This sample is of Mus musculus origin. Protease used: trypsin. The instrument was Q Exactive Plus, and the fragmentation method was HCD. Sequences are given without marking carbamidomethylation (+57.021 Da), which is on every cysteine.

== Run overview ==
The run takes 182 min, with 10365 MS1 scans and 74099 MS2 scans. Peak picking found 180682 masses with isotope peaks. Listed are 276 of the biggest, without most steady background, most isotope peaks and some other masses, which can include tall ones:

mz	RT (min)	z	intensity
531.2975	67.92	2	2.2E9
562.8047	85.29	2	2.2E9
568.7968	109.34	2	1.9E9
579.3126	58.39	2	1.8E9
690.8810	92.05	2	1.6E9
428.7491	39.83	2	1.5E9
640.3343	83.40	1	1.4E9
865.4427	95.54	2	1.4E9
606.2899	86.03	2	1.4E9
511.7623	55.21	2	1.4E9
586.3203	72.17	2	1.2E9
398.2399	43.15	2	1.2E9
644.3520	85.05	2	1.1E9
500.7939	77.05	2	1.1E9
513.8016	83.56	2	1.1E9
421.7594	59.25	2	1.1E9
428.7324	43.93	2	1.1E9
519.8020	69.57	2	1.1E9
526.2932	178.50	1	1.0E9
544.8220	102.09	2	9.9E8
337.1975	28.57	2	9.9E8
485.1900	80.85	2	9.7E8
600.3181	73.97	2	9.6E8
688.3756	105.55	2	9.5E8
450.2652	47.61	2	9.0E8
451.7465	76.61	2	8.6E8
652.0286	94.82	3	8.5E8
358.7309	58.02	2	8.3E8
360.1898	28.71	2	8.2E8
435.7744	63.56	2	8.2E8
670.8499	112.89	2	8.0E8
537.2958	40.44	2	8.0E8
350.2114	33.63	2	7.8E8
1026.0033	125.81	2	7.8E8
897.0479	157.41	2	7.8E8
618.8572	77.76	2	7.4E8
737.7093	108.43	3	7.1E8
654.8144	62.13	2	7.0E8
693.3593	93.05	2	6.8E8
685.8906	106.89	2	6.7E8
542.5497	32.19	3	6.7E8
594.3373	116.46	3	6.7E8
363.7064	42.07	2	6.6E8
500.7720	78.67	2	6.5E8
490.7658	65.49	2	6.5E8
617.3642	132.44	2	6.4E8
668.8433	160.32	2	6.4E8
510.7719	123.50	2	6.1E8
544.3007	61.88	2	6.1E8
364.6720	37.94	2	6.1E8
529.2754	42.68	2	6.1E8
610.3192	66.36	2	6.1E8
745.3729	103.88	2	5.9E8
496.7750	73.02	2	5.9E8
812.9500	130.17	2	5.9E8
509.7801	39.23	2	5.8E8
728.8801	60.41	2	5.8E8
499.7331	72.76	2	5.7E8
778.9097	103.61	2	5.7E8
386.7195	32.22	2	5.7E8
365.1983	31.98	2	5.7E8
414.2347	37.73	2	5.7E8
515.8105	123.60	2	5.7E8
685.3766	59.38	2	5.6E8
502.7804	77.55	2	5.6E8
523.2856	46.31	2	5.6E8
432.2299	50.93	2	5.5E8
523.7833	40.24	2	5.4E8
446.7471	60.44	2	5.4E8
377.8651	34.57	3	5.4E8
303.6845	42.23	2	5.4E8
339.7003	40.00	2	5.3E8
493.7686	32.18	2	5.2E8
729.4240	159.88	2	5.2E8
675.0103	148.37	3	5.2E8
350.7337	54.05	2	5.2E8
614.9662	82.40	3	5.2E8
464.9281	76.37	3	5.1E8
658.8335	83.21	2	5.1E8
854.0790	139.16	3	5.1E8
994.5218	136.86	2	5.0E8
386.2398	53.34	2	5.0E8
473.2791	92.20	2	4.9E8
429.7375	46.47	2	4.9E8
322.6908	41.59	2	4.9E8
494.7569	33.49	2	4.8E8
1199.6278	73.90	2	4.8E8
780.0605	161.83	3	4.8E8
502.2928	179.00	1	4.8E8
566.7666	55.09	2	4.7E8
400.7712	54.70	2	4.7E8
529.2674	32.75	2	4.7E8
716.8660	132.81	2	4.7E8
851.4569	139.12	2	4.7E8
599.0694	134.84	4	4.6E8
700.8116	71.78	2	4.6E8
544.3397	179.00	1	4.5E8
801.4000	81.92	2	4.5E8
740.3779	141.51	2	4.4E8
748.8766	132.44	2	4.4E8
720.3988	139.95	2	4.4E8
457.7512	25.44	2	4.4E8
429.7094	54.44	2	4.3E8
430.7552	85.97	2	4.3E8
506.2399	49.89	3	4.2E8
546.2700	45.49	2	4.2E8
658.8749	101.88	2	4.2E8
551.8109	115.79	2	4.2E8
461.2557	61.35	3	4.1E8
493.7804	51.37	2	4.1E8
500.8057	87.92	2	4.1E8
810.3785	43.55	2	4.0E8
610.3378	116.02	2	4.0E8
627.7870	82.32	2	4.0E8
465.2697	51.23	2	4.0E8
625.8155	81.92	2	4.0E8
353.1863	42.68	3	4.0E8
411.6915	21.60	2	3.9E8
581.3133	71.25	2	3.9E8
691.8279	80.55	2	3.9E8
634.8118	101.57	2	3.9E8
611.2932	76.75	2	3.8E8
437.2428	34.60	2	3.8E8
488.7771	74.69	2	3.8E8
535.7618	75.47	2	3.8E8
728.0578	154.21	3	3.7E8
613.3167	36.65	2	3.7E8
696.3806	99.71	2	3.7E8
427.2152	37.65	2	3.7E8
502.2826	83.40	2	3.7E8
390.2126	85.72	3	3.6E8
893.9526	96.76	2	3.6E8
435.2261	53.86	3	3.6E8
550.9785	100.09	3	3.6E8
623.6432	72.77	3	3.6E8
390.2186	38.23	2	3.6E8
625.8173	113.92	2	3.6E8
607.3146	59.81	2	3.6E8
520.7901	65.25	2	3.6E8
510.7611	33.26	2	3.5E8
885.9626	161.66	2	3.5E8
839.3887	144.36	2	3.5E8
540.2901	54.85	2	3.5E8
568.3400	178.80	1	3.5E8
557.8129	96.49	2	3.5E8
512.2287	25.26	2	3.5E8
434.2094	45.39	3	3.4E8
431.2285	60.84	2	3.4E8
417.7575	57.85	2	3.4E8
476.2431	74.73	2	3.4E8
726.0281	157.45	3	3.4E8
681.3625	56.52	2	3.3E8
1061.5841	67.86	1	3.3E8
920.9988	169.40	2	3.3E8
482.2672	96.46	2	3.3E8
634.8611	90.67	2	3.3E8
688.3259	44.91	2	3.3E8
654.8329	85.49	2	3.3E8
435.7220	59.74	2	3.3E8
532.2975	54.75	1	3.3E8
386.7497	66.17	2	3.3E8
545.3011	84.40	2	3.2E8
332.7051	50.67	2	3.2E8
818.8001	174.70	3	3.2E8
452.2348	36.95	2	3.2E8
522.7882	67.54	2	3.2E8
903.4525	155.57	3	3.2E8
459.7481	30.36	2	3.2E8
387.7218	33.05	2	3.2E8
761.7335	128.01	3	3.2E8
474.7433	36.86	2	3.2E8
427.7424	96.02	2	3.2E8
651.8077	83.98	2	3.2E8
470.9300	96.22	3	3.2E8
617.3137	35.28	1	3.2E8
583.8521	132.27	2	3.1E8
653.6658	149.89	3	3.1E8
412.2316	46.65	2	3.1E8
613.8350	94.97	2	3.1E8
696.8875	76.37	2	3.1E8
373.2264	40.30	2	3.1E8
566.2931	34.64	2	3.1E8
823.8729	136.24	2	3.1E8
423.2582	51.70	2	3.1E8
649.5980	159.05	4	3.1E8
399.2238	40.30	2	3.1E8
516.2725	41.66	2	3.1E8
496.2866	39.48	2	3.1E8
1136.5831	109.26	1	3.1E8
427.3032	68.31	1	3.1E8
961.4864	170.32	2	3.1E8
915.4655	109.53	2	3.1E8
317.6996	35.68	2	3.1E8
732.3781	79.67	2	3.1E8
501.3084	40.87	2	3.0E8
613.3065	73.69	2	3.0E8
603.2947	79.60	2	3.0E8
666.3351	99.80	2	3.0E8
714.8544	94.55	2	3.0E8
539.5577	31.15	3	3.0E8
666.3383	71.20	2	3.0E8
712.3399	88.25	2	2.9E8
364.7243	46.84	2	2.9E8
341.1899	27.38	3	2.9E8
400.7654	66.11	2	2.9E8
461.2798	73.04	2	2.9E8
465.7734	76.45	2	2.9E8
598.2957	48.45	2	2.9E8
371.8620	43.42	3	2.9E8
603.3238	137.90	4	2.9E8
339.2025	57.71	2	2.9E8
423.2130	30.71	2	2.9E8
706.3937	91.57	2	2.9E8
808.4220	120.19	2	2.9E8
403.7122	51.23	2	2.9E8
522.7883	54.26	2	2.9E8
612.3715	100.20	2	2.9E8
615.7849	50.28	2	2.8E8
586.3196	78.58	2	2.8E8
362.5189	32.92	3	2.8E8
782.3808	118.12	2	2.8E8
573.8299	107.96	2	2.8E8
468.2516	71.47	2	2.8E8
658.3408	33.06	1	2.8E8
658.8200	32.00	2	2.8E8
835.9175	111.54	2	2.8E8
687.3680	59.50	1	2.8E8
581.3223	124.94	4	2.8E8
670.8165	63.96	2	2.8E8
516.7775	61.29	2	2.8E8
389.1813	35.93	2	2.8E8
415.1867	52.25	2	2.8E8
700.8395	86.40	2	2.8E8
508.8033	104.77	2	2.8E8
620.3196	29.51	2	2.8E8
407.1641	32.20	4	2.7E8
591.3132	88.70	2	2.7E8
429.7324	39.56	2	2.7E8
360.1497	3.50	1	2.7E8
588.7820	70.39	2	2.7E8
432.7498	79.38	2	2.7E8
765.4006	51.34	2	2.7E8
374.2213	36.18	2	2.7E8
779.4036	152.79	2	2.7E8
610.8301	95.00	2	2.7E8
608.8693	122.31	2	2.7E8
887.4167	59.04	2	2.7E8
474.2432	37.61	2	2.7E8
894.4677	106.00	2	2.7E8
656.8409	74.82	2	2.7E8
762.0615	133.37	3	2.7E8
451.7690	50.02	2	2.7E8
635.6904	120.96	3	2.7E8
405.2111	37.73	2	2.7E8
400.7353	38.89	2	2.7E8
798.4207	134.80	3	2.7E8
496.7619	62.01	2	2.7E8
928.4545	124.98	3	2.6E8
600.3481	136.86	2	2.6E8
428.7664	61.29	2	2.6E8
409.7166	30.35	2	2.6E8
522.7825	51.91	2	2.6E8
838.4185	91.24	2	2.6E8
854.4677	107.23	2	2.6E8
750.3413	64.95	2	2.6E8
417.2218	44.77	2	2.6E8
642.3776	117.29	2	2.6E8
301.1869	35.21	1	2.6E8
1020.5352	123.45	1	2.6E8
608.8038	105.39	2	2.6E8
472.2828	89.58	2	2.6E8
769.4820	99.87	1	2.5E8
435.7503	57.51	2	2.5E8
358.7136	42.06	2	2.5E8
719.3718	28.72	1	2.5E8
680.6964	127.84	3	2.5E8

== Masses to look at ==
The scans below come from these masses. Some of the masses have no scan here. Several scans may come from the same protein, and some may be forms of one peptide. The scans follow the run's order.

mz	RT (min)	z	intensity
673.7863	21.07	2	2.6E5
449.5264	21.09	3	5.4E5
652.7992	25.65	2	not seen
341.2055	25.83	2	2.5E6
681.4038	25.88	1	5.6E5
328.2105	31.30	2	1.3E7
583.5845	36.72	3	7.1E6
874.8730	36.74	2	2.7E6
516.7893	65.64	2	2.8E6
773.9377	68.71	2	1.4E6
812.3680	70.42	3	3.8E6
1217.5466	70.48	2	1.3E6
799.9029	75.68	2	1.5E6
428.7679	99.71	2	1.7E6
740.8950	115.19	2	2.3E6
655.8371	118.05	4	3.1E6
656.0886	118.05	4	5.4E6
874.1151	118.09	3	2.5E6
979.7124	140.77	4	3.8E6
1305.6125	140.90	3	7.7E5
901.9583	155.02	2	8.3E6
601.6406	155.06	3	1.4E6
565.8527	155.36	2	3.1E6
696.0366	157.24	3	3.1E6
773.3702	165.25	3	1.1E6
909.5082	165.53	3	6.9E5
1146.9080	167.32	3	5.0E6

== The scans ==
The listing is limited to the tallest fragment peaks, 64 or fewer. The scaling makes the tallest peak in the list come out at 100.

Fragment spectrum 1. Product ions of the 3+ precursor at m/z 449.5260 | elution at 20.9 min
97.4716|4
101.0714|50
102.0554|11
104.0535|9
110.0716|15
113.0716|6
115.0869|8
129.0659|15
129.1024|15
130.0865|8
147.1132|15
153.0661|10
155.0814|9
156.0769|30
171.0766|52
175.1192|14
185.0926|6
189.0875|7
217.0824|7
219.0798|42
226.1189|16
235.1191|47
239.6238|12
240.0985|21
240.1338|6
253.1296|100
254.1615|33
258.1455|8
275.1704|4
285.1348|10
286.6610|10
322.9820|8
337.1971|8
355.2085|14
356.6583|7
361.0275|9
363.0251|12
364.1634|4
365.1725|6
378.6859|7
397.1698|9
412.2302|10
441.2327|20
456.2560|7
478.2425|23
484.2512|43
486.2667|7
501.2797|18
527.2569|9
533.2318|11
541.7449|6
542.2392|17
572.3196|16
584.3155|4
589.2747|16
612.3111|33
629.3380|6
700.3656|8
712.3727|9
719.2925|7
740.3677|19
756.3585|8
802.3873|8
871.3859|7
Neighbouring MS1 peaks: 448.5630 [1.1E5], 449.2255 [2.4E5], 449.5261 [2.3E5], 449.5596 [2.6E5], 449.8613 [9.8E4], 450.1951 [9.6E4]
Proposed peptide: DMQTDTQDHQK
Match confidence: very high
Source protein: NCK-interacting protein with SH3 domain (Nckipsd, Q9ESJ4)
What each peak is: 147.1132 y1 | 275.1704 y2 | 412.2302 y3 | 527.2569 y4 | 756.3585 y6 | 378.6859 y6(2+) | 871.3859 y7 | 129.1024 y1-H2O | 130.0865 y1-NH3 | 258.1455 y2-NH3 | 541.7449 y9-H2O(2+) | 542.2392 y9-NH3(2+) | 219.0798 a2 | 101.0714 imm Q | 104.0535 imm M | 110.0716 imm H

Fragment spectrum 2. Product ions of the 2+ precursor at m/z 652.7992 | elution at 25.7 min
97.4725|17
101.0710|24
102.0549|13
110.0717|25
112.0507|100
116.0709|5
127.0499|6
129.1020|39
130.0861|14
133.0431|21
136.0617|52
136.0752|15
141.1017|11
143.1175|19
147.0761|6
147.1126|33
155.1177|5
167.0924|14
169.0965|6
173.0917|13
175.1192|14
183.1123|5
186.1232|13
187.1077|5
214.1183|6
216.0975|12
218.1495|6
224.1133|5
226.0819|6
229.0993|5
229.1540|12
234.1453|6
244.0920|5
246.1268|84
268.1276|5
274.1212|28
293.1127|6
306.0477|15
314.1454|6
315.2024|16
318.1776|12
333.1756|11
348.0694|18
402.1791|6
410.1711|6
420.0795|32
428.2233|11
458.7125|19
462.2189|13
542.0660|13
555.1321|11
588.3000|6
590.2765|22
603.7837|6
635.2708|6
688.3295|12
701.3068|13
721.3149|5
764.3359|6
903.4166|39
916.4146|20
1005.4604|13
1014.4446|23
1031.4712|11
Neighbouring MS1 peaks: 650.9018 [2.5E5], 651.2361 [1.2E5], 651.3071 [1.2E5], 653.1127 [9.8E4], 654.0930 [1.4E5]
Proposed peptide: CLQGQQGAEADK
Match confidence: very high
Source protein: Rho GTPase-activating protein 44 (Arhgap44, Q5SSM3)
What each peak is: 147.1126 y1 | 333.1756 y3 | 462.2189 y4 | 590.2765 y6 | 903.4166 y9 | 1031.4712 y10 | 274.1212 b2 | 402.1791 b3 | 129.1020 y1-H2O | 130.0861 y1-NH3 | 701.3068 y7-NH3 | 1014.4446 y10-NH3 | 133.0431 a1 | 246.1268 a2 | 314.1454 int QGQ | 101.0710 imm Q | 102.0549 imm E

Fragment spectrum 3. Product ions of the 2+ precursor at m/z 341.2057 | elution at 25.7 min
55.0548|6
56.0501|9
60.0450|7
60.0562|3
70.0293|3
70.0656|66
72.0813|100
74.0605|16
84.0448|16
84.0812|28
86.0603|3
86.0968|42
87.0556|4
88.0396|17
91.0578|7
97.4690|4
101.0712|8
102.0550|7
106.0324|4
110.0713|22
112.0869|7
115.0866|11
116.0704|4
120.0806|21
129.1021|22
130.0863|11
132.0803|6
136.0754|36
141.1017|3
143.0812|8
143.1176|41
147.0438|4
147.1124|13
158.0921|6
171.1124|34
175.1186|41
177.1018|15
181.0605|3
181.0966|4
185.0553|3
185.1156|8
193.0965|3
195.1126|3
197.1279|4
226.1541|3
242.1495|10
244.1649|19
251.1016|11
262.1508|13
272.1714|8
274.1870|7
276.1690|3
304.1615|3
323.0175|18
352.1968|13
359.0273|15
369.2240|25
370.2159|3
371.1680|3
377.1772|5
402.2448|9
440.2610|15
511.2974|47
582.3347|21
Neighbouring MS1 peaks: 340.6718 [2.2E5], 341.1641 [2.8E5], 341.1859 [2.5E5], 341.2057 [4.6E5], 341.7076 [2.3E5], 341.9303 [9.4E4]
Proposed peptide: VAAAPPR
Match confidence: very high
Source protein: Cdc42 effector protein 4 (Cdc42ep4, Q9JM96)
What each peak is: 175.1186 y1 | 272.1714 y2 | 369.2240 y3 | 440.2610 y4 | 511.2974 y5 | 582.3347 y6 | 171.1124 b2 | 242.1495 b3 | 158.0921 y1-NH3 | 352.1968 y3-NH3 | 143.1176 a2 | 115.0866 int AA-CO | 143.0812 int AA | 195.1126 int PP | 70.0656 imm P | 72.0813 imm V | 112.0869 imm R-NH3

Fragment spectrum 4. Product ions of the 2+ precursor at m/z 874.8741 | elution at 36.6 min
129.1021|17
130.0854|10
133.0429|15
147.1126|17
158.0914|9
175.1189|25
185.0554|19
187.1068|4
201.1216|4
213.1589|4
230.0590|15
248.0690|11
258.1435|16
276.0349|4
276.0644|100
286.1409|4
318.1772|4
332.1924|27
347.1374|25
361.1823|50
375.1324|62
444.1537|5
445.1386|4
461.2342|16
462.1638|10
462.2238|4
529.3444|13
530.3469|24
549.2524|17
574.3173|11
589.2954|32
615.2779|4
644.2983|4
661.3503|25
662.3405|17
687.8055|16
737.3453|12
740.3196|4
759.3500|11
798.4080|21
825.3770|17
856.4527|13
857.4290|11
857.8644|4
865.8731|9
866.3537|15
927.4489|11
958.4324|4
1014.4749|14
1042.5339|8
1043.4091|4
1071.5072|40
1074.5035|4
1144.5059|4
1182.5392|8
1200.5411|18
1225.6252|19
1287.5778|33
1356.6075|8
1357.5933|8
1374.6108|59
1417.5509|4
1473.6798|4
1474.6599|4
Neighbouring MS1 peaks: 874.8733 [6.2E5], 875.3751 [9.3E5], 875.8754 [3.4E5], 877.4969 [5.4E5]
Proposed peptide: CN[+0.9840]VSSEGSEHSLEGQK
Match confidence: very high
Source protein: Receptor-type tyrosine-protein phosphatase zeta (Ptprz1, B9EKR1)
What each peak is: 147.1126 y1 | 332.1924 y3 | 461.2342 y4 | 574.3173 y5 | 661.3503 y6 | 798.4080 y7 | 927.4489 y8 | 1014.4749 y9 | 1071.5072 y10 | 1200.5411 y11 | 1287.5778 y12 | 644.2983 y12(2+) | 1374.6108 y13 | 687.8055 y13(2+) | 1473.6798 y14 | 737.3453 y14(2+) | 276.0644 b2 | 375.1324 b3 | 462.1638 b4 | 1417.5509 b13 | 129.1021 y1-H2O | 130.0854 y1-NH3 | 258.1435 y2-NH3 | 1182.5392 y11-H2O | 1356.6075 y13-H2O | 1357.5933 y13-NH3 | 444.1537 b4-H2O | 445.1386 b4-NH3 | 133.0429 a1 | 248.0690 a2 | 347.1374 a3 | 865.8731 prec-H2O(2+) | 866.3537 prec-NH3(2+) | 187.1068 int VS | 201.1216 int SL

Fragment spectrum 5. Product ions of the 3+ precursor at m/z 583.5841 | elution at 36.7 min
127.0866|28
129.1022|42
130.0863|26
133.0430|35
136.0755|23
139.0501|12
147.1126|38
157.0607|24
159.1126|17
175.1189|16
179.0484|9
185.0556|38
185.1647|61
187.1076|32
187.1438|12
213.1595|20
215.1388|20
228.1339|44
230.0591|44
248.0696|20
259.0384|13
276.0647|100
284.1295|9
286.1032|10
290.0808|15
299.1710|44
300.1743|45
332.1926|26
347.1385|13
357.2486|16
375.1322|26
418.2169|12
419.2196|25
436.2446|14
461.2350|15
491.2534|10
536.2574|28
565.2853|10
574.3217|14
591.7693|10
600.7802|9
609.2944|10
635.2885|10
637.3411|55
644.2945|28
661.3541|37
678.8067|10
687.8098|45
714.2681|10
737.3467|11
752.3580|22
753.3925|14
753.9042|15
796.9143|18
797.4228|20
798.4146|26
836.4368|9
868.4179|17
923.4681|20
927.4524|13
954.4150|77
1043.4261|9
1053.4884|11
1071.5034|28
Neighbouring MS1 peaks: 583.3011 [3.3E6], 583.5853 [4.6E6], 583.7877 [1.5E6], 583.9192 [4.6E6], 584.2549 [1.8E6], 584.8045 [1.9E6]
Same neutral mass as scan 4, in a different charge state and at about the same time. Shared peaks include scan 4's y5, y6, y7, y8, y10, y12(2+), y13(2+) and y14(2+).
Proposed peptide: CN[+0.9840]VSSEGSEHSLEGQK
Match confidence: very high
Source protein: Receptor-type tyrosine-protein phosphatase zeta (Ptprz1, B9EKR1)
What each peak is: 147.1126 y1 | 332.1926 y3 | 461.2350 y4 | 574.3217 y5 | 661.3541 y6 | 798.4146 y7 | 927.4524 y8 | 1071.5034 y10 | 536.2574 y10(2+) | 600.7802 y11(2+) | 644.2945 y12(2+) | 687.8098 y13(2+) | 737.3467 y14(2+) | 276.0647 b2 | 375.1322 b3 | 129.1022 y1-H2O | 130.0863 y1-NH3 | 1053.4884 y10-H2O | 591.7693 y11-H2O(2+) | 635.2885 y12-H2O(2+) | 678.8067 y13-H2O(2+) | 259.0384 b2-NH3 | 133.0430 a1 | 248.0696 a2 | 347.1385 a3

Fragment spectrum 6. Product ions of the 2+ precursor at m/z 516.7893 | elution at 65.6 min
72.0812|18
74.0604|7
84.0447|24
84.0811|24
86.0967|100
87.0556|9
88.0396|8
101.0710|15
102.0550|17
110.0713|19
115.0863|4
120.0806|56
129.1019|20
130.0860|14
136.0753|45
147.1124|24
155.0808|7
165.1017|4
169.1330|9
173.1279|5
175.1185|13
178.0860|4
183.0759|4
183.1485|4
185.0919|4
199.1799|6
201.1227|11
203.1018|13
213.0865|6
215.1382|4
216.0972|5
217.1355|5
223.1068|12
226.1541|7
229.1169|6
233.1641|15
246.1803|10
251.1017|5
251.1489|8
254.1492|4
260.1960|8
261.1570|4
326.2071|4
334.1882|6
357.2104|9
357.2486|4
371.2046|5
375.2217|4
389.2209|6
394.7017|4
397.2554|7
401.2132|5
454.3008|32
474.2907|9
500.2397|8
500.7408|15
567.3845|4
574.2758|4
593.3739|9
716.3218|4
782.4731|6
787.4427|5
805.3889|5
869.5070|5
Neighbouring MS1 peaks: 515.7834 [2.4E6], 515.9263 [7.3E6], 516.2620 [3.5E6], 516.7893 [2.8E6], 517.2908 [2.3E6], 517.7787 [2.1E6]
Proposed peptide: YSSQLPPLK
Match confidence: very high
Source protein: Corrinoid adenosyltransferase MMAB (Mmab, Q9D273)
What each peak is: 147.1124 y1 | 260.1960 y2 | 357.2486 y3 | 454.3008 y4 | 567.3845 y5 | 782.4731 y7 | 869.5070 y8 | 251.1017 b2 | 129.1019 y1-H2O | 130.0860 y1-NH3 | 223.1068 a2 | 84.0447 imm Q-NH3 | 84.0811 imm K-NH3 | 86.0967 imm L/I | 101.0710 imm Q | 136.0753 imm Y

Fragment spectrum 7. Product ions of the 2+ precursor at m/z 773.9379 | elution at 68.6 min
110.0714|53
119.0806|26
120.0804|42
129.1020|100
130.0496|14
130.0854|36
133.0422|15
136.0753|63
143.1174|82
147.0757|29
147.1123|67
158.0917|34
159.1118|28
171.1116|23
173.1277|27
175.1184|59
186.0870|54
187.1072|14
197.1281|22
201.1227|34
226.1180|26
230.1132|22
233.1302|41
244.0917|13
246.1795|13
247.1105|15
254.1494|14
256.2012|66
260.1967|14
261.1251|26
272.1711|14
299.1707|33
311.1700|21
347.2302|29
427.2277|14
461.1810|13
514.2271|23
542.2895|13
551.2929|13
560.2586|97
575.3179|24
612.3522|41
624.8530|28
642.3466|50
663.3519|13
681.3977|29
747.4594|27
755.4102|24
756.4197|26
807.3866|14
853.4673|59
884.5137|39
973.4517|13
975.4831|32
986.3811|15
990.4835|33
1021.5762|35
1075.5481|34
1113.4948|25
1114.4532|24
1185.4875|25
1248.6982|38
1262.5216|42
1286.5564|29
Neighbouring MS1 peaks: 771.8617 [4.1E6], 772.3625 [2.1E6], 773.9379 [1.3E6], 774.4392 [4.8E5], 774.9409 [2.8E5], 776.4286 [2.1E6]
Proposed peptide: NALGAVHHTISVTVK
Match confidence: very high
Source protein: Neuronal cell adhesion molecule (Nrcam, Q810U4)
What each peak is: 147.1123 y1 | 246.1795 y2 | 347.2302 y3 | 747.4594 y7 | 884.5137 y8 | 1021.5762 y9 | 1248.6982 y12 | 624.8530 y12(2+) | 681.3977 y13(2+) | 186.0870 b2 | 299.1707 b3 | 427.2277 b5 | 663.3519 b7 | 551.2929 b11(2+) | 129.1020 y1-H2O | 130.0854 y1-NH3 | 542.2895 b11-H2O(2+) | 642.3466 b13-H2O(2+) | 158.0917 a2 | 110.0714 imm H

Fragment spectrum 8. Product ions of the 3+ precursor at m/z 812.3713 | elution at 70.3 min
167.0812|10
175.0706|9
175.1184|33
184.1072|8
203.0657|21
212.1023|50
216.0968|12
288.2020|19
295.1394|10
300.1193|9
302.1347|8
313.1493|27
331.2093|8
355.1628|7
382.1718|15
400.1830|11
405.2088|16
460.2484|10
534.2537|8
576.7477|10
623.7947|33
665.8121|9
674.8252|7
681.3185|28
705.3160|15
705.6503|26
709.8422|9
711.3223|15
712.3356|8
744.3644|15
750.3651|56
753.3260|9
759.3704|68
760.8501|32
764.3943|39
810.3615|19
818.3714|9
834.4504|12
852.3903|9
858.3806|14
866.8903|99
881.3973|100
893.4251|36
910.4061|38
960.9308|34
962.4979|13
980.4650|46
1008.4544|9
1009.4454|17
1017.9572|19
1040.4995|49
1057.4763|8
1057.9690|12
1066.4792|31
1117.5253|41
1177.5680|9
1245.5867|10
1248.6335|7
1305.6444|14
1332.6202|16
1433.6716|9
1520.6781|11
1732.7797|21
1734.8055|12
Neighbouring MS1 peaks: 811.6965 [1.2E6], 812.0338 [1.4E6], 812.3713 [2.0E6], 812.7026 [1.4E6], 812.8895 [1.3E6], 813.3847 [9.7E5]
Proposed peptide: SDVPNTSPN[+0.9840]STSQHVAEFETER via the M+2 peak
Match confidence: high
Source protein: Receptor-type tyrosine-protein phosphatase zeta (Ptprz1, B9EKR1)
What each peak is: 175.1184 y1 | 405.2088 y3 | 534.2537 y4 | 681.3185 y5 | 810.3615 y6 | 881.3973 y7 | 980.4650 y8 | 1117.5253 y9 | 1245.5867 y10 | 1332.6202 y11 | 1433.6716 y12 | 760.8501 y13(2+) | 818.3714 y14(2+) | 1732.7797 y15 | 866.8903 y15(2+) | 910.4061 y16(2+) | 960.9308 y17(2+) | 1017.9572 y18(2+) | 1066.4792 y19(2+) | 711.3223 y19(3+) | 203.0657 b2 | 302.1347 b3 | 858.3806 y15-NH3(2+) | 1009.4454 y18-NH3(2+) | 1057.4763 y19-H2O(2+) | 1057.9690 y19-NH3(2+) | 175.0706 a2 | 184.1072 int PN-CO | 212.1023 int PN | 216.0968 int NT | 295.1394 int PNT-H2O | 300.1193 int SPN[+0.9840] | 313.1493 int PNT | 400.1830 int PNTS

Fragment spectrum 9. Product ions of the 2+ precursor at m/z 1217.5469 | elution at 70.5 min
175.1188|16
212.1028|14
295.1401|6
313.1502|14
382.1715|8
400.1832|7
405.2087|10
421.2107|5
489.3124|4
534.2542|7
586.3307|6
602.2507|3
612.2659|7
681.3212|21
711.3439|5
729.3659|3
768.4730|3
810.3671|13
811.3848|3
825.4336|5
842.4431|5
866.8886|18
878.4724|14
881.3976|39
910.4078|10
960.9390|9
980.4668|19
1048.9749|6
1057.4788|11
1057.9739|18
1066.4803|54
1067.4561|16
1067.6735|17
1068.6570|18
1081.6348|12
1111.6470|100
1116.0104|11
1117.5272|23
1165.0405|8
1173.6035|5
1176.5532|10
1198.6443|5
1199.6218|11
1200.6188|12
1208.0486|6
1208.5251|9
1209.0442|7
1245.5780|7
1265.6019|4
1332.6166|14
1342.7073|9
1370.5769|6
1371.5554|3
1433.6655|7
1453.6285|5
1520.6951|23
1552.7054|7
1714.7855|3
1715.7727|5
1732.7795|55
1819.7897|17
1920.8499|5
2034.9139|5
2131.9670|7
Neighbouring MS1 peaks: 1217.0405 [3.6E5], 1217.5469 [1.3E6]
Proposed peptide: SDVPNTSPN[+0.9840]STSQHVAEFETER via the M+1 peak
Match confidence: high
Source protein: Receptor-type tyrosine-protein phosphatase zeta (Ptprz1, B9EKR1)
What each peak is: 175.1188 y1 | 405.2087 y3 | 534.2542 y4 | 681.3212 y5 | 810.3671 y6 | 881.3976 y7 | 980.4668 y8 | 1117.5272 y9 | 1245.5780 y10 | 1332.6166 y11 | 1433.6655 y12 | 1520.6951 y13 | 1732.7795 y15 | 866.8886 y15(2+) | 1819.7897 y16 | 910.4078 y16(2+) | 1920.8499 y17 | 960.9390 y17(2+) | 2034.9139 y18 | 2131.9670 y19 | 1066.4803 y19(2+) | 1116.0104 y20(2+) | 1453.6285 b14 | 1552.7054 b15 | 1714.7855 y15-H2O | 1715.7727 y15-NH3 | 1057.4788 y19-H2O(2+) | 1057.9739 y19-NH3(2+) | 1208.0486 prec-H2O(2+) | 1208.5251 prec-NH3(2+) | 212.1028 int PN | 295.1401 int PNT-H2O | 313.1502 int PNT | 400.1832 int PNTS | 612.2659 int PNTSPN[+0.9840]

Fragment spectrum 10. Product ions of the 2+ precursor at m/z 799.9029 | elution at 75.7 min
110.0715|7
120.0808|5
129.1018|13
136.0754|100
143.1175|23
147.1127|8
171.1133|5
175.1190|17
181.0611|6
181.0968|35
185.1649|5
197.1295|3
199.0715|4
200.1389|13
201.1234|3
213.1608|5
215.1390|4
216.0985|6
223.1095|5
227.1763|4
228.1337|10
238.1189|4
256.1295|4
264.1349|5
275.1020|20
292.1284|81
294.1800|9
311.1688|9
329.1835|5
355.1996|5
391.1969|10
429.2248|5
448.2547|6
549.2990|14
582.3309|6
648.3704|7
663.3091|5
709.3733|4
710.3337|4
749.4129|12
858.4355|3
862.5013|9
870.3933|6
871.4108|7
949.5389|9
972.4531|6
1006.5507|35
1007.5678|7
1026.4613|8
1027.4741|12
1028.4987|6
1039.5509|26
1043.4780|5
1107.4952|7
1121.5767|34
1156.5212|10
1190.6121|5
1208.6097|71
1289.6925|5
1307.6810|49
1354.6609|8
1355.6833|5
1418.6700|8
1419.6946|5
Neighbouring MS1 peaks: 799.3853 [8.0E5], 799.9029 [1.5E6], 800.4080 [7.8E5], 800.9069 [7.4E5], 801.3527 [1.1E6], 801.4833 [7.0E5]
Proposed peptide: YQVSDGSLTVTSVSR
Match confidence: very high
Source protein: Protein turtle homolog B (Igsf9b, E9PZ19)
What each peak is: 175.1190 y1 | 448.2547 y4 | 549.2990 y5 | 648.3704 y6 | 749.4129 y7 | 862.5013 y8 | 949.5389 y9 | 1006.5507 y10 | 1121.5767 y11 | 1208.6097 y12 | 1307.6810 y13 | 292.1284 b2 | 391.1969 b3 | 1190.6121 y12-H2O | 709.3733 y14-H2O(2+) | 275.1020 b2-NH3 | 264.1349 a2 | 197.1295 int LT-H2O | 200.1389 int QV-CO | 201.1234 int SL | 215.1390 int LT | 228.1337 int QV | 136.0754 imm Y

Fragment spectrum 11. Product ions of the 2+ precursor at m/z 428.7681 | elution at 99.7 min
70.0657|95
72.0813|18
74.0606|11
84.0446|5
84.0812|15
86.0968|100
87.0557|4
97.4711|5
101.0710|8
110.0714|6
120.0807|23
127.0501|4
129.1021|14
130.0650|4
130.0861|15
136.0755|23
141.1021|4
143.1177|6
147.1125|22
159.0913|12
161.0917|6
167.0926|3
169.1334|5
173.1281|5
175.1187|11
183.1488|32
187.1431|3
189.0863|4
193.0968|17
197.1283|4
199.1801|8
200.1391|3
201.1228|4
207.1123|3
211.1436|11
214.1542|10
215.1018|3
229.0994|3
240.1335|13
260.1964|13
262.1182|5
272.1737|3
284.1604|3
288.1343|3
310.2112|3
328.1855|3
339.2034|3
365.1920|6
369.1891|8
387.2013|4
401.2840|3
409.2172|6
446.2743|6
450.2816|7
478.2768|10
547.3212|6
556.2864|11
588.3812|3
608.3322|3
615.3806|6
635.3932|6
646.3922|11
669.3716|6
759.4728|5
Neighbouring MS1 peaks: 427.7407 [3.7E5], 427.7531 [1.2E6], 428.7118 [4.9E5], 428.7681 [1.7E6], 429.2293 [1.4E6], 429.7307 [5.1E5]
Proposed peptide: PIVTWLK
Match confidence: very high
Source protein: Protein turtle homolog B (Igsf9b, E9PZ19)
What each peak is: 147.1125 y1 | 260.1964 y2 | 446.2743 y3 | 547.3212 y4 | 646.3922 y5 | 759.4728 y6 | 211.1436 b2 | 310.2112 b3 | 129.1021 y1-H2O | 130.0861 y1-NH3 | 183.1488 a2 | 173.1281 int VT-CO | 201.1228 int VT | 288.1343 int TW | 369.1891 int VTW-H2O | 387.2013 int VTW | 70.0657 imm P | 72.0813 imm V | 74.0606 imm T | 84.0812 imm K-NH3 | 86.0968 imm L/I | 159.0913 imm W

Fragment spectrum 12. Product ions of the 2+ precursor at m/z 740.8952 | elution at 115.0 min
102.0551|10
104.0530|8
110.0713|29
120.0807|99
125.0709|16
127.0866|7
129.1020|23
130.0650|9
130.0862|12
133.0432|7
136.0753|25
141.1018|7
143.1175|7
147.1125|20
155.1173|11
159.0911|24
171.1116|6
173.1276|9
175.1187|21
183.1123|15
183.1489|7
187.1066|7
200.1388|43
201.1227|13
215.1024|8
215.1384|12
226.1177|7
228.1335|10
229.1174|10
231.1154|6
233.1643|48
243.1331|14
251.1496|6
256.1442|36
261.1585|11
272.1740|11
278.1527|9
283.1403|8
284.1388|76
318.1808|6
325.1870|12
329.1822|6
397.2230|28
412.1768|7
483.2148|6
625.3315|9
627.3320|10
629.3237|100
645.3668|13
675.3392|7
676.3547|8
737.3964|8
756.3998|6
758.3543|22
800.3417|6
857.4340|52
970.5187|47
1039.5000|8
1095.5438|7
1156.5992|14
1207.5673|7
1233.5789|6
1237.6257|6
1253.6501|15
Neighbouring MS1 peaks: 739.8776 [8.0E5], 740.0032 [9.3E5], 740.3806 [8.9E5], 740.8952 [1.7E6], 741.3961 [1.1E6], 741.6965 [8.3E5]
Proposed peptide: NLPWIVEPGQEAK
Match confidence: very high
Source protein: Ankyrin repeat and sterile alpha motif domain-containing protein 1B (Anks1b, Q8BIZ1)
What each peak is: 147.1125 y1 | 629.3237 y6 | 857.4340 y8 | 970.5187 y9 | 1156.5992 y10 | 1253.6501 y11 | 627.3320 y11(2+) | 228.1335 b2 | 325.1870 b3 | 129.1020 y1-H2O | 130.0862 y1-NH3 | 201.1227 y2-NH3 | 329.1822 y3-H2O | 200.1388 a2 | 283.1403 int PGQ | 397.2230 int LPW | 625.3315 int PWIVE | 102.0551 imm E | 159.0911 imm W

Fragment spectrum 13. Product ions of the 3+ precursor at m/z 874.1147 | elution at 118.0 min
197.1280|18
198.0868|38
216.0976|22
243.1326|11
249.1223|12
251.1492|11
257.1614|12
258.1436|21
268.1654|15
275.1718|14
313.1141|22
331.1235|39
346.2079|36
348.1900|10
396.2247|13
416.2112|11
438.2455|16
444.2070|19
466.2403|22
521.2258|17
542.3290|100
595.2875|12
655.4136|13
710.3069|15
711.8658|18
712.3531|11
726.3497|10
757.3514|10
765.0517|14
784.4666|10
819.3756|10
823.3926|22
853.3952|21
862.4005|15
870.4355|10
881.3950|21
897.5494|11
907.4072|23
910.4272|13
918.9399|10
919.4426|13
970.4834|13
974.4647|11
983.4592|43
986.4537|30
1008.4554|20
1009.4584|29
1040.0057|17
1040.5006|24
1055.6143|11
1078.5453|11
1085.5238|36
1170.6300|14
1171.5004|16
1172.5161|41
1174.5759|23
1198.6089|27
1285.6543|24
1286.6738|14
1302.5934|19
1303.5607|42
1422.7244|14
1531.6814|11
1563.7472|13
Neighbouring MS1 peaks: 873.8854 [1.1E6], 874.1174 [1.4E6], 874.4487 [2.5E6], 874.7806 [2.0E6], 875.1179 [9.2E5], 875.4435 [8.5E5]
Proposed peptide: GSALHEDIYVLHDN[+0.9840]GTLEIPVAQK
Match confidence: very high
Source protein: Neuronal cell adhesion molecule (Nrcam, Q810U4)
What each peak is: 275.1718 y2 | 346.2079 y3 | 542.3290 y5 | 655.4136 y6 | 784.4666 y7 | 897.5494 y8 | 1055.6143 y10 | 1170.6300 y11 | 1285.6543 y12 | 1422.7244 y13 | 711.8658 y13(2+) | 216.0976 b3 | 466.2403 b5 | 595.2875 b6 | 710.3069 b7 | 823.3926 b8 | 986.4537 b9 | 1085.5238 b10 | 1198.6089 b11 | 862.4005 b16(2+) | 918.9399 b17(2+) | 983.4592 b18(2+) | 1040.0057 b19(2+) | 257.1614 y2-H2O | 258.1436 y2-NH3 | 198.0868 b3-H2O | 853.3952 b16-H2O(2+) | 910.4272 b17-NH3(2+) | 974.4647 b18-H2O(2+) | 438.2455 a5 | 197.1280 int PV | 243.1326 int LE | 251.1492 int LH | 268.1654 int PVA | 396.2247 int PVAQ | 521.2258 int EDIY | 919.4426 b17(2+) iso1 | 1040.5006 b19(2+) iso1

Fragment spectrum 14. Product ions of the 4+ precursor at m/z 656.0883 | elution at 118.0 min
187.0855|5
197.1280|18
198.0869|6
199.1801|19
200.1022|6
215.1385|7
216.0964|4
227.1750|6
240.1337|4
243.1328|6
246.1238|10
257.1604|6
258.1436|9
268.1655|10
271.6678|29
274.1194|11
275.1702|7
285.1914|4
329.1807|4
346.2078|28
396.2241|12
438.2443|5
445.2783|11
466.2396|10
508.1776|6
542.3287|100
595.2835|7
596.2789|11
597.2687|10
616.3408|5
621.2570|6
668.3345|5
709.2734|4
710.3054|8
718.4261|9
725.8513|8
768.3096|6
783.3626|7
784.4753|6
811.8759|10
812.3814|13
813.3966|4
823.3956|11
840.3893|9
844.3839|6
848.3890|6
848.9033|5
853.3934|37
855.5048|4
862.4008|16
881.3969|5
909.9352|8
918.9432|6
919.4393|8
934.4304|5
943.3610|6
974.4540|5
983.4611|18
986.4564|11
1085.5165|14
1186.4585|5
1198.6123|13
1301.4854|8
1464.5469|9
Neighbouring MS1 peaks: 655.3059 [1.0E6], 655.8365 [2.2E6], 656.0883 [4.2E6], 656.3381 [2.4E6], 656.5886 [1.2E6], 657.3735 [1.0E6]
Proposed peptide: GSALHEDIYVLHDN[+0.9840]GTLEIPVAQK via the M+1 peak
Match confidence: high
Source protein: Neuronal cell adhesion molecule (Nrcam, Q810U4)
What each peak is: 275.1702 y2 | 346.2078 y3 | 445.2783 y4 | 542.3287 y5 | 271.6678 y5(2+) | 216.0964 b3 | 329.1807 b4 | 466.2396 b5 | 595.2835 b6 | 710.3054 b7 | 823.3956 b8 | 986.4564 b9 | 1085.5165 b10 | 1198.6123 b11 | 668.3345 b12(2+) | 725.8513 b13(2+) | 783.3626 b14(2+) | 811.8759 b15(2+) | 862.4008 b16(2+) | 918.9432 b17(2+) | 983.4611 b18(2+) | 257.1604 y2-H2O | 258.1436 y2-NH3 | 198.0869 b3-H2O | 853.3934 b16-H2O(2+) | 909.9352 b17-H2O(2+) | 974.4540 b18-H2O(2+) | 438.2443 a5 | 197.1280 int PV | 200.1022 int AQ | 215.1385 int TL | 243.1328 int LE | 268.1655 int PVA | 396.2241 int PVAQ | 812.3814 b15(2+) iso1 | 919.4393 b17(2+) iso1

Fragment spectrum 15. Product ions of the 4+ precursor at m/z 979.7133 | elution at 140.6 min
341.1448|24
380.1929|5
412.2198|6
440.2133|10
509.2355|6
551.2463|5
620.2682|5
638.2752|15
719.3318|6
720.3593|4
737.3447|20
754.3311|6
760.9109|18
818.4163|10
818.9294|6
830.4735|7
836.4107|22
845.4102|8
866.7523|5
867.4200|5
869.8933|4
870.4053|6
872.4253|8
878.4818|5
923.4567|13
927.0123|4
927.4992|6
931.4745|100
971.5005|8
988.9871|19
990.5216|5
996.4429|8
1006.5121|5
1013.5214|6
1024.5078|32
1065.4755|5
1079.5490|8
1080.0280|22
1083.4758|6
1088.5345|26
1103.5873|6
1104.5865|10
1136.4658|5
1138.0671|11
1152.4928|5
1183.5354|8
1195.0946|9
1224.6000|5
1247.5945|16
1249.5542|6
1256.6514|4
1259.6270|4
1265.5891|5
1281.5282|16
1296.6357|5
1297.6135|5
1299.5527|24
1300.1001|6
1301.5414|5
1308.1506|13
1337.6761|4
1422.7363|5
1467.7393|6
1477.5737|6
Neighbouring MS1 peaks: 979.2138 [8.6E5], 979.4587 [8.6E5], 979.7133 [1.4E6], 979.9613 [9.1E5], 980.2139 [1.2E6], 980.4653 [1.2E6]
Proposed peptide: EEIHEVVCSSEPENVQADPEN[+0.9840]YTSLLVTWERPR via the M+2 peak
Match confidence: high
Source protein: Receptor-type tyrosine-protein phosphatase zeta (Ptprz1, B9EKR1)
What each peak is: 760.9109 y12(2+) | 818.4163 y13(2+) | 931.4745 y15(2+) | 988.9871 y16(2+) | 1024.5078 y17(2+) | 1088.5345 y18(2+) | 1138.0671 y19(2+) | 1195.0946 y20(2+) | 1259.6270 y21(2+) | 1308.1506 y22(2+) | 872.4253 y22(3+) | 509.2355 b4 | 638.2752 b5 | 737.3447 b6 | 836.4107 b7 | 996.4429 b8 | 1083.4758 b9 | 1299.5527 b11 | 869.8933 b15(2+) | 1080.0280 y18-NH3(2+) | 620.2682 b5-H2O | 719.3318 b6-H2O | 1065.4755 b9-H2O | 1152.4928 b10-H2O | 1281.5282 b11-H2O | 754.3311 b13-H2O(2+) | 341.1448 int PEN | 380.1929 int EIH | 440.2133 int PENV

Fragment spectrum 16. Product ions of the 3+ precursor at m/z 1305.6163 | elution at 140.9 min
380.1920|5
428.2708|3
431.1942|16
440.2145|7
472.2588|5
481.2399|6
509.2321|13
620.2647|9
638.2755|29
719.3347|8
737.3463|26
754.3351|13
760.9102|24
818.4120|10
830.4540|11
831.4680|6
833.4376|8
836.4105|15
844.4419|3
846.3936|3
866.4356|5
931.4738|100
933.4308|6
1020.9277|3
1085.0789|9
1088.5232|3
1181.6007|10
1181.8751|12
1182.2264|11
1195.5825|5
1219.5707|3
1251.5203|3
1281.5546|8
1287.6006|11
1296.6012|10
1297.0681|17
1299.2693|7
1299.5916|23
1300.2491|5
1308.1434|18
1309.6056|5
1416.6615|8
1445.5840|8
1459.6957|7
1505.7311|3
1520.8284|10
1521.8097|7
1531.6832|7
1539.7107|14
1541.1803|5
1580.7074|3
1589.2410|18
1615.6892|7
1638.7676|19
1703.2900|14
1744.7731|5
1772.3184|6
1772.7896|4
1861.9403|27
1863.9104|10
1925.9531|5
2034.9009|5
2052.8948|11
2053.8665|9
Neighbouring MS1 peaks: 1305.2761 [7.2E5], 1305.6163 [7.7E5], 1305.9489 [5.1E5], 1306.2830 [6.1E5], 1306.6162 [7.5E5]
Proposed peptide: EEIHEVVCSSEPENVQADPEN[+0.9840]YTSLLVTWERPR via the M+1 peak
Match confidence: high
Source protein: Receptor-type tyrosine-protein phosphatase zeta (Ptprz1, B9EKR1)
What each peak is: 428.2708 y3 | 844.4419 y6 | 472.2588 y7(2+) | 1520.8284 y12 | 760.9102 y12(2+) | 818.4120 y13(2+) | 1861.9403 y15 | 931.4738 y15(2+) | 1088.5232 y18(2+) | 1308.1434 y22(2+) | 1459.6957 y25(2+) | 1539.7107 y26(2+) | 1589.2410 y27(2+) | 1638.7676 y28(2+) | 1703.2900 y29(2+) | 509.2321 b4 | 638.2755 b5 | 737.3463 b6 | 836.4105 b7 | 2052.8948 b18 | 1580.7074 y27-NH3(2+) | 620.2647 b5-H2O | 719.3347 b6-H2O | 1281.5546 b11-H2O | 754.3351 b13-H2O(2+) | 2034.9009 b18-H2O | 481.2399 a4 | 1299.2693 prec-H2O(3+) | 1299.5916 prec-NH3(3+) | 380.1920 int EIH | 440.2145 int PENV

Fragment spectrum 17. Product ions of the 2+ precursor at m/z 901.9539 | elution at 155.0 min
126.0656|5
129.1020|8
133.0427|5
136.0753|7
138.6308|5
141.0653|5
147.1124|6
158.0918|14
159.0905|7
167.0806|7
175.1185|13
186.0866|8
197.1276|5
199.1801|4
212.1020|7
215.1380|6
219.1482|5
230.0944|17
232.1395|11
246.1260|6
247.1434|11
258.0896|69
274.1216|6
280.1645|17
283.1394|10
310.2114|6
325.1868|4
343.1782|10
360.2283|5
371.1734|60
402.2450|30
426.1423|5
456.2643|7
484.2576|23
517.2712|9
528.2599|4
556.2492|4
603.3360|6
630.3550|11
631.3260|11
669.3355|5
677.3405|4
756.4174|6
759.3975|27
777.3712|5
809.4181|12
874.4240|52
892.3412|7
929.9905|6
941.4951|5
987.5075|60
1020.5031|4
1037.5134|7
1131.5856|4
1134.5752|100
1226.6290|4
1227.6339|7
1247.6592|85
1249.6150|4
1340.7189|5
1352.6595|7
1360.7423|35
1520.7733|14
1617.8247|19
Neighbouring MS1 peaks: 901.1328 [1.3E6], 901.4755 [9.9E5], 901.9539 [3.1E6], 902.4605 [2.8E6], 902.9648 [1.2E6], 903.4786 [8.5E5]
Proposed peptide: NAPCILFIDEIDAVGR
Match confidence: high
Source protein: Mitochondrial inner membrane m-AAA protease component AFG3L2 (Afg3l2, Q8JZQ2)
What each peak is: 175.1185 y1 | 232.1395 y2 | 402.2450 y4 | 517.2712 y5 | 630.3550 y6 | 759.3975 y7 | 874.4240 y8 | 987.5075 y9 | 1134.5752 y10 | 1247.6592 y11 | 1360.7423 y12 | 1520.7733 y13 | 1617.8247 y14 | 809.4181 y14(2+) | 186.0866 b2 | 283.1394 b3 | 556.2492 b5 | 669.3355 b6 | 426.1423 b4-NH3 | 158.0918 a2 | 528.2599 a5 | 230.0944 int PC-CO | 246.1260 int CI-CO | 258.0896 int PC | 274.1216 int CI | 371.1734 int PCI | 484.2576 int PCIL | 631.3260 int PCILF | 133.0427 imm C(cam)

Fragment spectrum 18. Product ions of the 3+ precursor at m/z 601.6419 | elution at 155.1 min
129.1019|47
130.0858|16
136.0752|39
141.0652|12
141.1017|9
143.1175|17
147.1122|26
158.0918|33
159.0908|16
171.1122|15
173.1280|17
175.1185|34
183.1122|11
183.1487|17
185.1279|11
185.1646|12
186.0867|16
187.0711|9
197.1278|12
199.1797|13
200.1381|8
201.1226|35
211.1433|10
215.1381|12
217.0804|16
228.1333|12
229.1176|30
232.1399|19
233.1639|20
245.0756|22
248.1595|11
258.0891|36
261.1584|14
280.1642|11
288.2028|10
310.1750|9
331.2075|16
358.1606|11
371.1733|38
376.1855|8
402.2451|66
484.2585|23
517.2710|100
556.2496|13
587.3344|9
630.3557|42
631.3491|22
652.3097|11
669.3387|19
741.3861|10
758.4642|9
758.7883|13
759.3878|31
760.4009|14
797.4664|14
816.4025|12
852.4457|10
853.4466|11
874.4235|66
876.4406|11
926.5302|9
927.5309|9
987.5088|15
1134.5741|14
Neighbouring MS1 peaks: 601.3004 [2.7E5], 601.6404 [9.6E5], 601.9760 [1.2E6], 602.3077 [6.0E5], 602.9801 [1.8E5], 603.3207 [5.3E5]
Same neutral mass as scan 17, at another charge and at about the same time. Shared peaks include that scan's y1, y2, y4, y5, y6, y8, y9 and y10.
Proposed peptide: NAPCILFIDEIDAVGR
Match confidence: very high
Source protein: Mitochondrial inner membrane m-AAA protease component AFG3L2 (Afg3l2, Q8JZQ2)
What each peak is: 175.1185 y1 | 232.1399 y2 | 331.2075 y3 | 402.2451 y4 | 517.2710 y5 | 630.3557 y6 | 874.4235 y8 | 987.5088 y9 | 1134.5741 y10 | 186.0867 b2 | 556.2496 b5 | 669.3387 b6 | 816.4025 b7 | 741.3861 y7-H2O | 652.3097 b6-NH3 | 158.0918 a2 | 143.1175 int AV-CO | 171.1122 int AV | 187.0711 int DA | 201.1226 int ID-CO | 217.0804 int DE-CO | 228.1333 int AVG | 229.1176 int ID | 233.1639 int LF-CO | 245.0756 int DE | 258.0891 int PC | 261.1584 int LF | 358.1606 int IDE | 371.1733 int PCI | 376.1855 int FID | 484.2585 int PCIL

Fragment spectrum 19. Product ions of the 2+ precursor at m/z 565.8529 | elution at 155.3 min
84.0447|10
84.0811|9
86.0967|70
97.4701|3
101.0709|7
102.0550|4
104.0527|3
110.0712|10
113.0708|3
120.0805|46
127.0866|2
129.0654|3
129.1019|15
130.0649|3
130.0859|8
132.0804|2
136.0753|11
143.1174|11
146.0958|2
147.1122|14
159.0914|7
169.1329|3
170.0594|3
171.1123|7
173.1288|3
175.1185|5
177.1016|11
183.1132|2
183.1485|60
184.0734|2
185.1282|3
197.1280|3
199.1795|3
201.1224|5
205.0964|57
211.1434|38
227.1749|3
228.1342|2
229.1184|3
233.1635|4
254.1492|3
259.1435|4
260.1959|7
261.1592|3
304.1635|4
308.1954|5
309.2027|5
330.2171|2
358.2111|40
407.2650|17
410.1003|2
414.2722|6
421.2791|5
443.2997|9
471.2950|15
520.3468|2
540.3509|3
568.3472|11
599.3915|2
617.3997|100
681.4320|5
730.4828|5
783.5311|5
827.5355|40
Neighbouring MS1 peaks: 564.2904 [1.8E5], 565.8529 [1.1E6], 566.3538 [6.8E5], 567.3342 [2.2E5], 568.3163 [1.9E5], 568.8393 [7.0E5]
Proposed peptide: FGVPIPIFIK
Match confidence: very high
Source protein: Protein turtle homolog B (Igsf9b, E9PZ19)
What each peak is: 147.1122 y1 | 260.1959 y2 | 407.2650 y3 | 520.3468 y4 | 617.3997 y5 | 309.2027 y5(2+) | 730.4828 y6 | 827.5355 y7 | 414.2722 y7(2+) | 205.0964 b2 | 304.1635 b3 | 129.1019 y1-H2O | 130.0859 y1-NH3 | 177.1016 a2 | 169.1329 int VP-CO | 183.1485 int PI-CO | 197.1280 int VP | 211.1434 int PI | 233.1635 int IF-CO | 254.1492 int GVP | 261.1592 int IF | 308.1954 int PIP | 358.2111 int PIF | 421.2791 int PIPI | 471.2950 int IPIF | 568.3472 int PIPIF | 681.4320 int PIPIFI | 84.0811 imm K-NH3 | 86.0967 imm L/I | 120.0805 imm F

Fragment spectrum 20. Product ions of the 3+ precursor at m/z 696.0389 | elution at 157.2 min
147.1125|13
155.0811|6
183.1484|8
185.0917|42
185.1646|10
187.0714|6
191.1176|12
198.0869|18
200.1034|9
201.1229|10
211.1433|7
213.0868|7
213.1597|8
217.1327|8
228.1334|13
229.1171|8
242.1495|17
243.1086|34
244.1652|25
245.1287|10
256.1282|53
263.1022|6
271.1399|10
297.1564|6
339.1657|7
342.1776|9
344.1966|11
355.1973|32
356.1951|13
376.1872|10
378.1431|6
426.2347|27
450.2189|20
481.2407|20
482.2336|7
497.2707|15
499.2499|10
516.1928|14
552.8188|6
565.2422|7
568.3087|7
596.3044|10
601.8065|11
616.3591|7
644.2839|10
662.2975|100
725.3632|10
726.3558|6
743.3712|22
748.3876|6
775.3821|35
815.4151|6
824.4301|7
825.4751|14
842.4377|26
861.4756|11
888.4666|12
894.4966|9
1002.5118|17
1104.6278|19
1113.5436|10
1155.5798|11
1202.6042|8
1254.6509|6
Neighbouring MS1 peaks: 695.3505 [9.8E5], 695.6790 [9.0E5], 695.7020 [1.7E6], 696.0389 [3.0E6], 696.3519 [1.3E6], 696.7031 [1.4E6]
Proposed peptide: QAALDPFVLQNLLPN[+0.9840]STDK via the M+1 peak
Match confidence: high
Source protein: Receptor-type tyrosine-protein phosphatase zeta (Ptprz1, B9EKR1)
What each peak is: 147.1125 y1 | 450.2189 y4 | 565.2422 y5 | 662.2975 y6 | 775.3821 y7 | 888.4666 y8 | 1002.5118 y9 | 200.1034 b2 | 271.1399 b3 | 499.2499 b5 | 596.3044 b6 | 743.3712 b7 | 842.4377 b8 | 644.2839 y6-H2O | 1113.5436 y10-NH3 | 481.2407 b5-H2O | 725.3632 b7-H2O | 824.4301 b8-H2O | 568.3087 a6 | 344.1966 int PFV | 356.1951 int LQN | 516.1928 int PN[+0.9840]STD

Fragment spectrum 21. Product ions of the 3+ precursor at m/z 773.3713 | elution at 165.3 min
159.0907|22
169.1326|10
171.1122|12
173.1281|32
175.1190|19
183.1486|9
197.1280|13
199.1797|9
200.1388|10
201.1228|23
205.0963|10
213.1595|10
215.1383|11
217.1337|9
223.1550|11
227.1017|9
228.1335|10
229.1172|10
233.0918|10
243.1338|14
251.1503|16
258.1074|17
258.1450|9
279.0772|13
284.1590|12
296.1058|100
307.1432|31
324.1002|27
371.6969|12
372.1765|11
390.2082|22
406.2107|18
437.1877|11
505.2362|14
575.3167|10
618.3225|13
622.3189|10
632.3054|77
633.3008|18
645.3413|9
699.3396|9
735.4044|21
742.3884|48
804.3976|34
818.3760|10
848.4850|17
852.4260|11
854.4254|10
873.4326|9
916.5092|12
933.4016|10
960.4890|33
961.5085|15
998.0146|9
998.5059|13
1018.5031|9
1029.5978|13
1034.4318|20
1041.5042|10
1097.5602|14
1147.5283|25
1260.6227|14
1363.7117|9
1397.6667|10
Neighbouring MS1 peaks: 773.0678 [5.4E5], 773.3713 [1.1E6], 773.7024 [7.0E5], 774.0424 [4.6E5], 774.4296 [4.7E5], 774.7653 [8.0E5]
Proposed peptide: CYLEELLHILTDADPEVCK
Match confidence: very high
Source protein: NCK-interacting protein with SH3 domain (Nckipsd, Q9ESJ4)
What each peak is: 307.1432 y2 | 406.2107 y3 | 632.3054 y5 | 818.3760 y7 | 933.4016 y8 | 1034.4318 y9 | 1147.5283 y10 | 1260.6227 y11 | 1397.6667 y12 | 699.3396 y12(2+) | 998.0146 y17(2+) | 324.1002 b2 | 437.1877 b3 | 296.1058 a2 | 372.1765 int LEE

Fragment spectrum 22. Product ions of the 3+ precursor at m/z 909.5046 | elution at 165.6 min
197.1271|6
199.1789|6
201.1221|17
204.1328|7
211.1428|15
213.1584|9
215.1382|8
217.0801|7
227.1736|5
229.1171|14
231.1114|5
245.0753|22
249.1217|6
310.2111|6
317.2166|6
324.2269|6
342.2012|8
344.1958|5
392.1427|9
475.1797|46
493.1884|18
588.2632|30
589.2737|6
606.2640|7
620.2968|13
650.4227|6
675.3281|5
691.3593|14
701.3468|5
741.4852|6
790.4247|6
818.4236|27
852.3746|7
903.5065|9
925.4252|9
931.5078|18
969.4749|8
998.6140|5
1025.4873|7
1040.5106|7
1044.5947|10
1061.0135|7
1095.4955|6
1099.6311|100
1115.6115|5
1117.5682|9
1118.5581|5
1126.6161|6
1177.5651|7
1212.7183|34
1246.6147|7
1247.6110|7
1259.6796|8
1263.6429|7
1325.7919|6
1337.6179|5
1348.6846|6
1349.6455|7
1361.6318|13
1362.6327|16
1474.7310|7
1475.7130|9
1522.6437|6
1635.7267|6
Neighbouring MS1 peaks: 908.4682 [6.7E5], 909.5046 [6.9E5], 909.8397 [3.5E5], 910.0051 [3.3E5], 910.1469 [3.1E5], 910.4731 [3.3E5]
Proposed peptide: KLPLTTLAQCLVEGSAILGDDTLLGK
Match confidence: high
Source protein: Rho GTPase-activating protein 44 (Arhgap44, Q5SSM3)
What each peak is: 204.1328 y2 | 317.2166 y3 | 818.4236 y8 | 931.5078 y9 | 1044.5947 y10 | 1115.6115 y11 | 1259.6796 y13 | 1126.6161 b10 | 903.5065 prec-H2O(3+)

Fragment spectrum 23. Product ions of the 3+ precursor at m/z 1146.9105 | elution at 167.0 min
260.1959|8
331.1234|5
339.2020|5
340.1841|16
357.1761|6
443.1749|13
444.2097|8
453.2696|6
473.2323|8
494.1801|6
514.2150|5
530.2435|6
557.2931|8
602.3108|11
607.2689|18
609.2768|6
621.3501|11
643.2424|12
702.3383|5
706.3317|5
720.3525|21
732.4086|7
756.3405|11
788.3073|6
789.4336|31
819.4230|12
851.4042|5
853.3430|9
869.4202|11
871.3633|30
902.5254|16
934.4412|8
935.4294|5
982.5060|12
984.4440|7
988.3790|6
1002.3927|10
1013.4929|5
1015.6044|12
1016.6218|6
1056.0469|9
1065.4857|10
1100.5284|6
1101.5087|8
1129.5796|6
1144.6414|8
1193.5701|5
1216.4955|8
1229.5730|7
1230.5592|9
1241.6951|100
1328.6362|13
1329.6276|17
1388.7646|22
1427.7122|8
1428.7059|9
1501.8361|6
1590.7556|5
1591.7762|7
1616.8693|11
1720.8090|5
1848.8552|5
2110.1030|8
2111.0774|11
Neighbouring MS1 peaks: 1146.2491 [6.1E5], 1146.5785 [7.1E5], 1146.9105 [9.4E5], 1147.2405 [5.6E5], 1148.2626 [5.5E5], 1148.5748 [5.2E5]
Proposed peptide: YSDQLIVDMPTEDAELDLFPELIGTEEIIK via the M+2 peak
Match confidence: very high
Source protein: Receptor-type tyrosine-protein phosphatase zeta (Ptprz1, B9EKR1)
What each peak is: 260.1959 y2 | 732.4086 y6 | 789.4336 y7 | 902.5254 y8 | 1015.6044 y9 | 1144.6414 y10 | 1241.6951 y11 | 621.3501 y11(2+) | 1388.7646 y12 | 1501.8361 y13 | 1616.8693 y14 | 494.1801 b4 | 607.2689 b5 | 720.3525 b6 | 819.4230 b7 | 934.4412 b8 | 1065.4857 b9 | 1129.5796 y20-NH3(2+) | 702.3383 b6-H2O | 331.1234 int SDQ | 340.1841 int PEL | 357.1761 int DQL | 443.1749 int PTED | 444.2097 int SDQL | 453.2696 int PELI | 514.2150 int PTEDA

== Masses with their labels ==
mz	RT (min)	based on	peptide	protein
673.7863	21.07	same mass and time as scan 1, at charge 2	DMQTDTQDHQK	Nckipsd
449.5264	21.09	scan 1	DMQTDTQDHQK	Nckipsd
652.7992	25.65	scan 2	CLQGQQGAEADK	Arhgap44
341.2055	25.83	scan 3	VAAAPPR	Cdc42ep4
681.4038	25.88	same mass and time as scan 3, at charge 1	VAAAPPR	Cdc42ep4
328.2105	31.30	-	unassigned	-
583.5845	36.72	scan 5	CN[+0.9840]VSSEGSEHSLEGQK	Ptprz1
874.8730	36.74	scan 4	CN[+0.9840]VSSEGSEHSLEGQK	Ptprz1
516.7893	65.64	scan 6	YSSQLPPLK	Mmab
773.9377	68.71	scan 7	NALGAVHHTISVTVK	Nrcam
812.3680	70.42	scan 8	SDVPNTSPN[+0.9840]STSQHVAEFETER via the M+2 peak	Ptprz1
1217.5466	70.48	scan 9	SDVPNTSPN[+0.9840]STSQHVAEFETER via the M+1 peak	Ptprz1
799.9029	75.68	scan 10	YQVSDGSLTVTSVSR	Igsf9b
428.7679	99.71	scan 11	PIVTWLK	Igsf9b
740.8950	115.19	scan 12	NLPWIVEPGQEAK	Anks1b
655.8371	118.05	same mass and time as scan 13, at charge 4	GSALHEDIYVLHDN[+0.9840]GTLEIPVAQK	Nrcam
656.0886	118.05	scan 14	GSALHEDIYVLHDN[+0.9840]GTLEIPVAQK via the M+1 peak	Nrcam
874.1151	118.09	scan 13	GSALHEDIYVLHDN[+0.9840]GTLEIPVAQK	Nrcam
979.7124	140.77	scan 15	EEIHEVVCSSEPENVQADPEN[+0.9840]YTSLLVTWERPR via the M+2 peak	Ptprz1
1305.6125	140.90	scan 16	EEIHEVVCSSEPENVQADPEN[+0.9840]YTSLLVTWERPR via the M+1 peak	Ptprz1
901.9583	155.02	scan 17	NAPCILFIDEIDAVGR	Afg3l2
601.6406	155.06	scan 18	NAPCILFIDEIDAVGR	Afg3l2
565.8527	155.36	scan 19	FGVPIPIFIK	Igsf9b
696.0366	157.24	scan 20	QAALDPFVLQNLLPN[+0.9840]STDK via the M+1 peak	Ptprz1
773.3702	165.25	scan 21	CYLEELLHILTDADPEVCK	Nckipsd
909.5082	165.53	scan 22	KLPLTTLAQCLVEGSAILGDDTLLGK	Arhgap44
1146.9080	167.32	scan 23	YSDQLIVDMPTEDAELDLFPELIGTEEIIK via the M+2 peak	Ptprz1

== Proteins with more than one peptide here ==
- Scans 1 and 21: 2 peptides of NCK-interacting protein with SH3 domain (Nckipsd, Q9ESJ4). These scans cover residues 404-422 and 482-492 of its 714 residues.
- Scans 2 and 22: 2 peptides of Rho GTPase-activating protein 44 (Arhgap44, Q5SSM3). These scans cover residues 53-64 and 68-93 of its 814 residues.
- Scans 4, 5, 8, 9, 15, 16, 20 and 23: 5 peptides of Receptor-type tyrosine-protein phosphatase zeta (Ptprz1, B9EKR1). These scans cover residues 133-148, 209-227, 304-336, 400-429 and 493-514 of its 2312 residues.
- Scans 7, 13 and 14: 2 peptides of Neuronal cell adhesion molecule (Nrcam, Q810U4). These scans cover residues 338-352 and 488-511 of its 1256 residues.
- Scans 10, 11 and 19: 3 peptides of Protein turtle homolog B (Igsf9b, E9PZ19). These scans cover residues 65-74, 169-175 and 186-200 of its 1328 residues.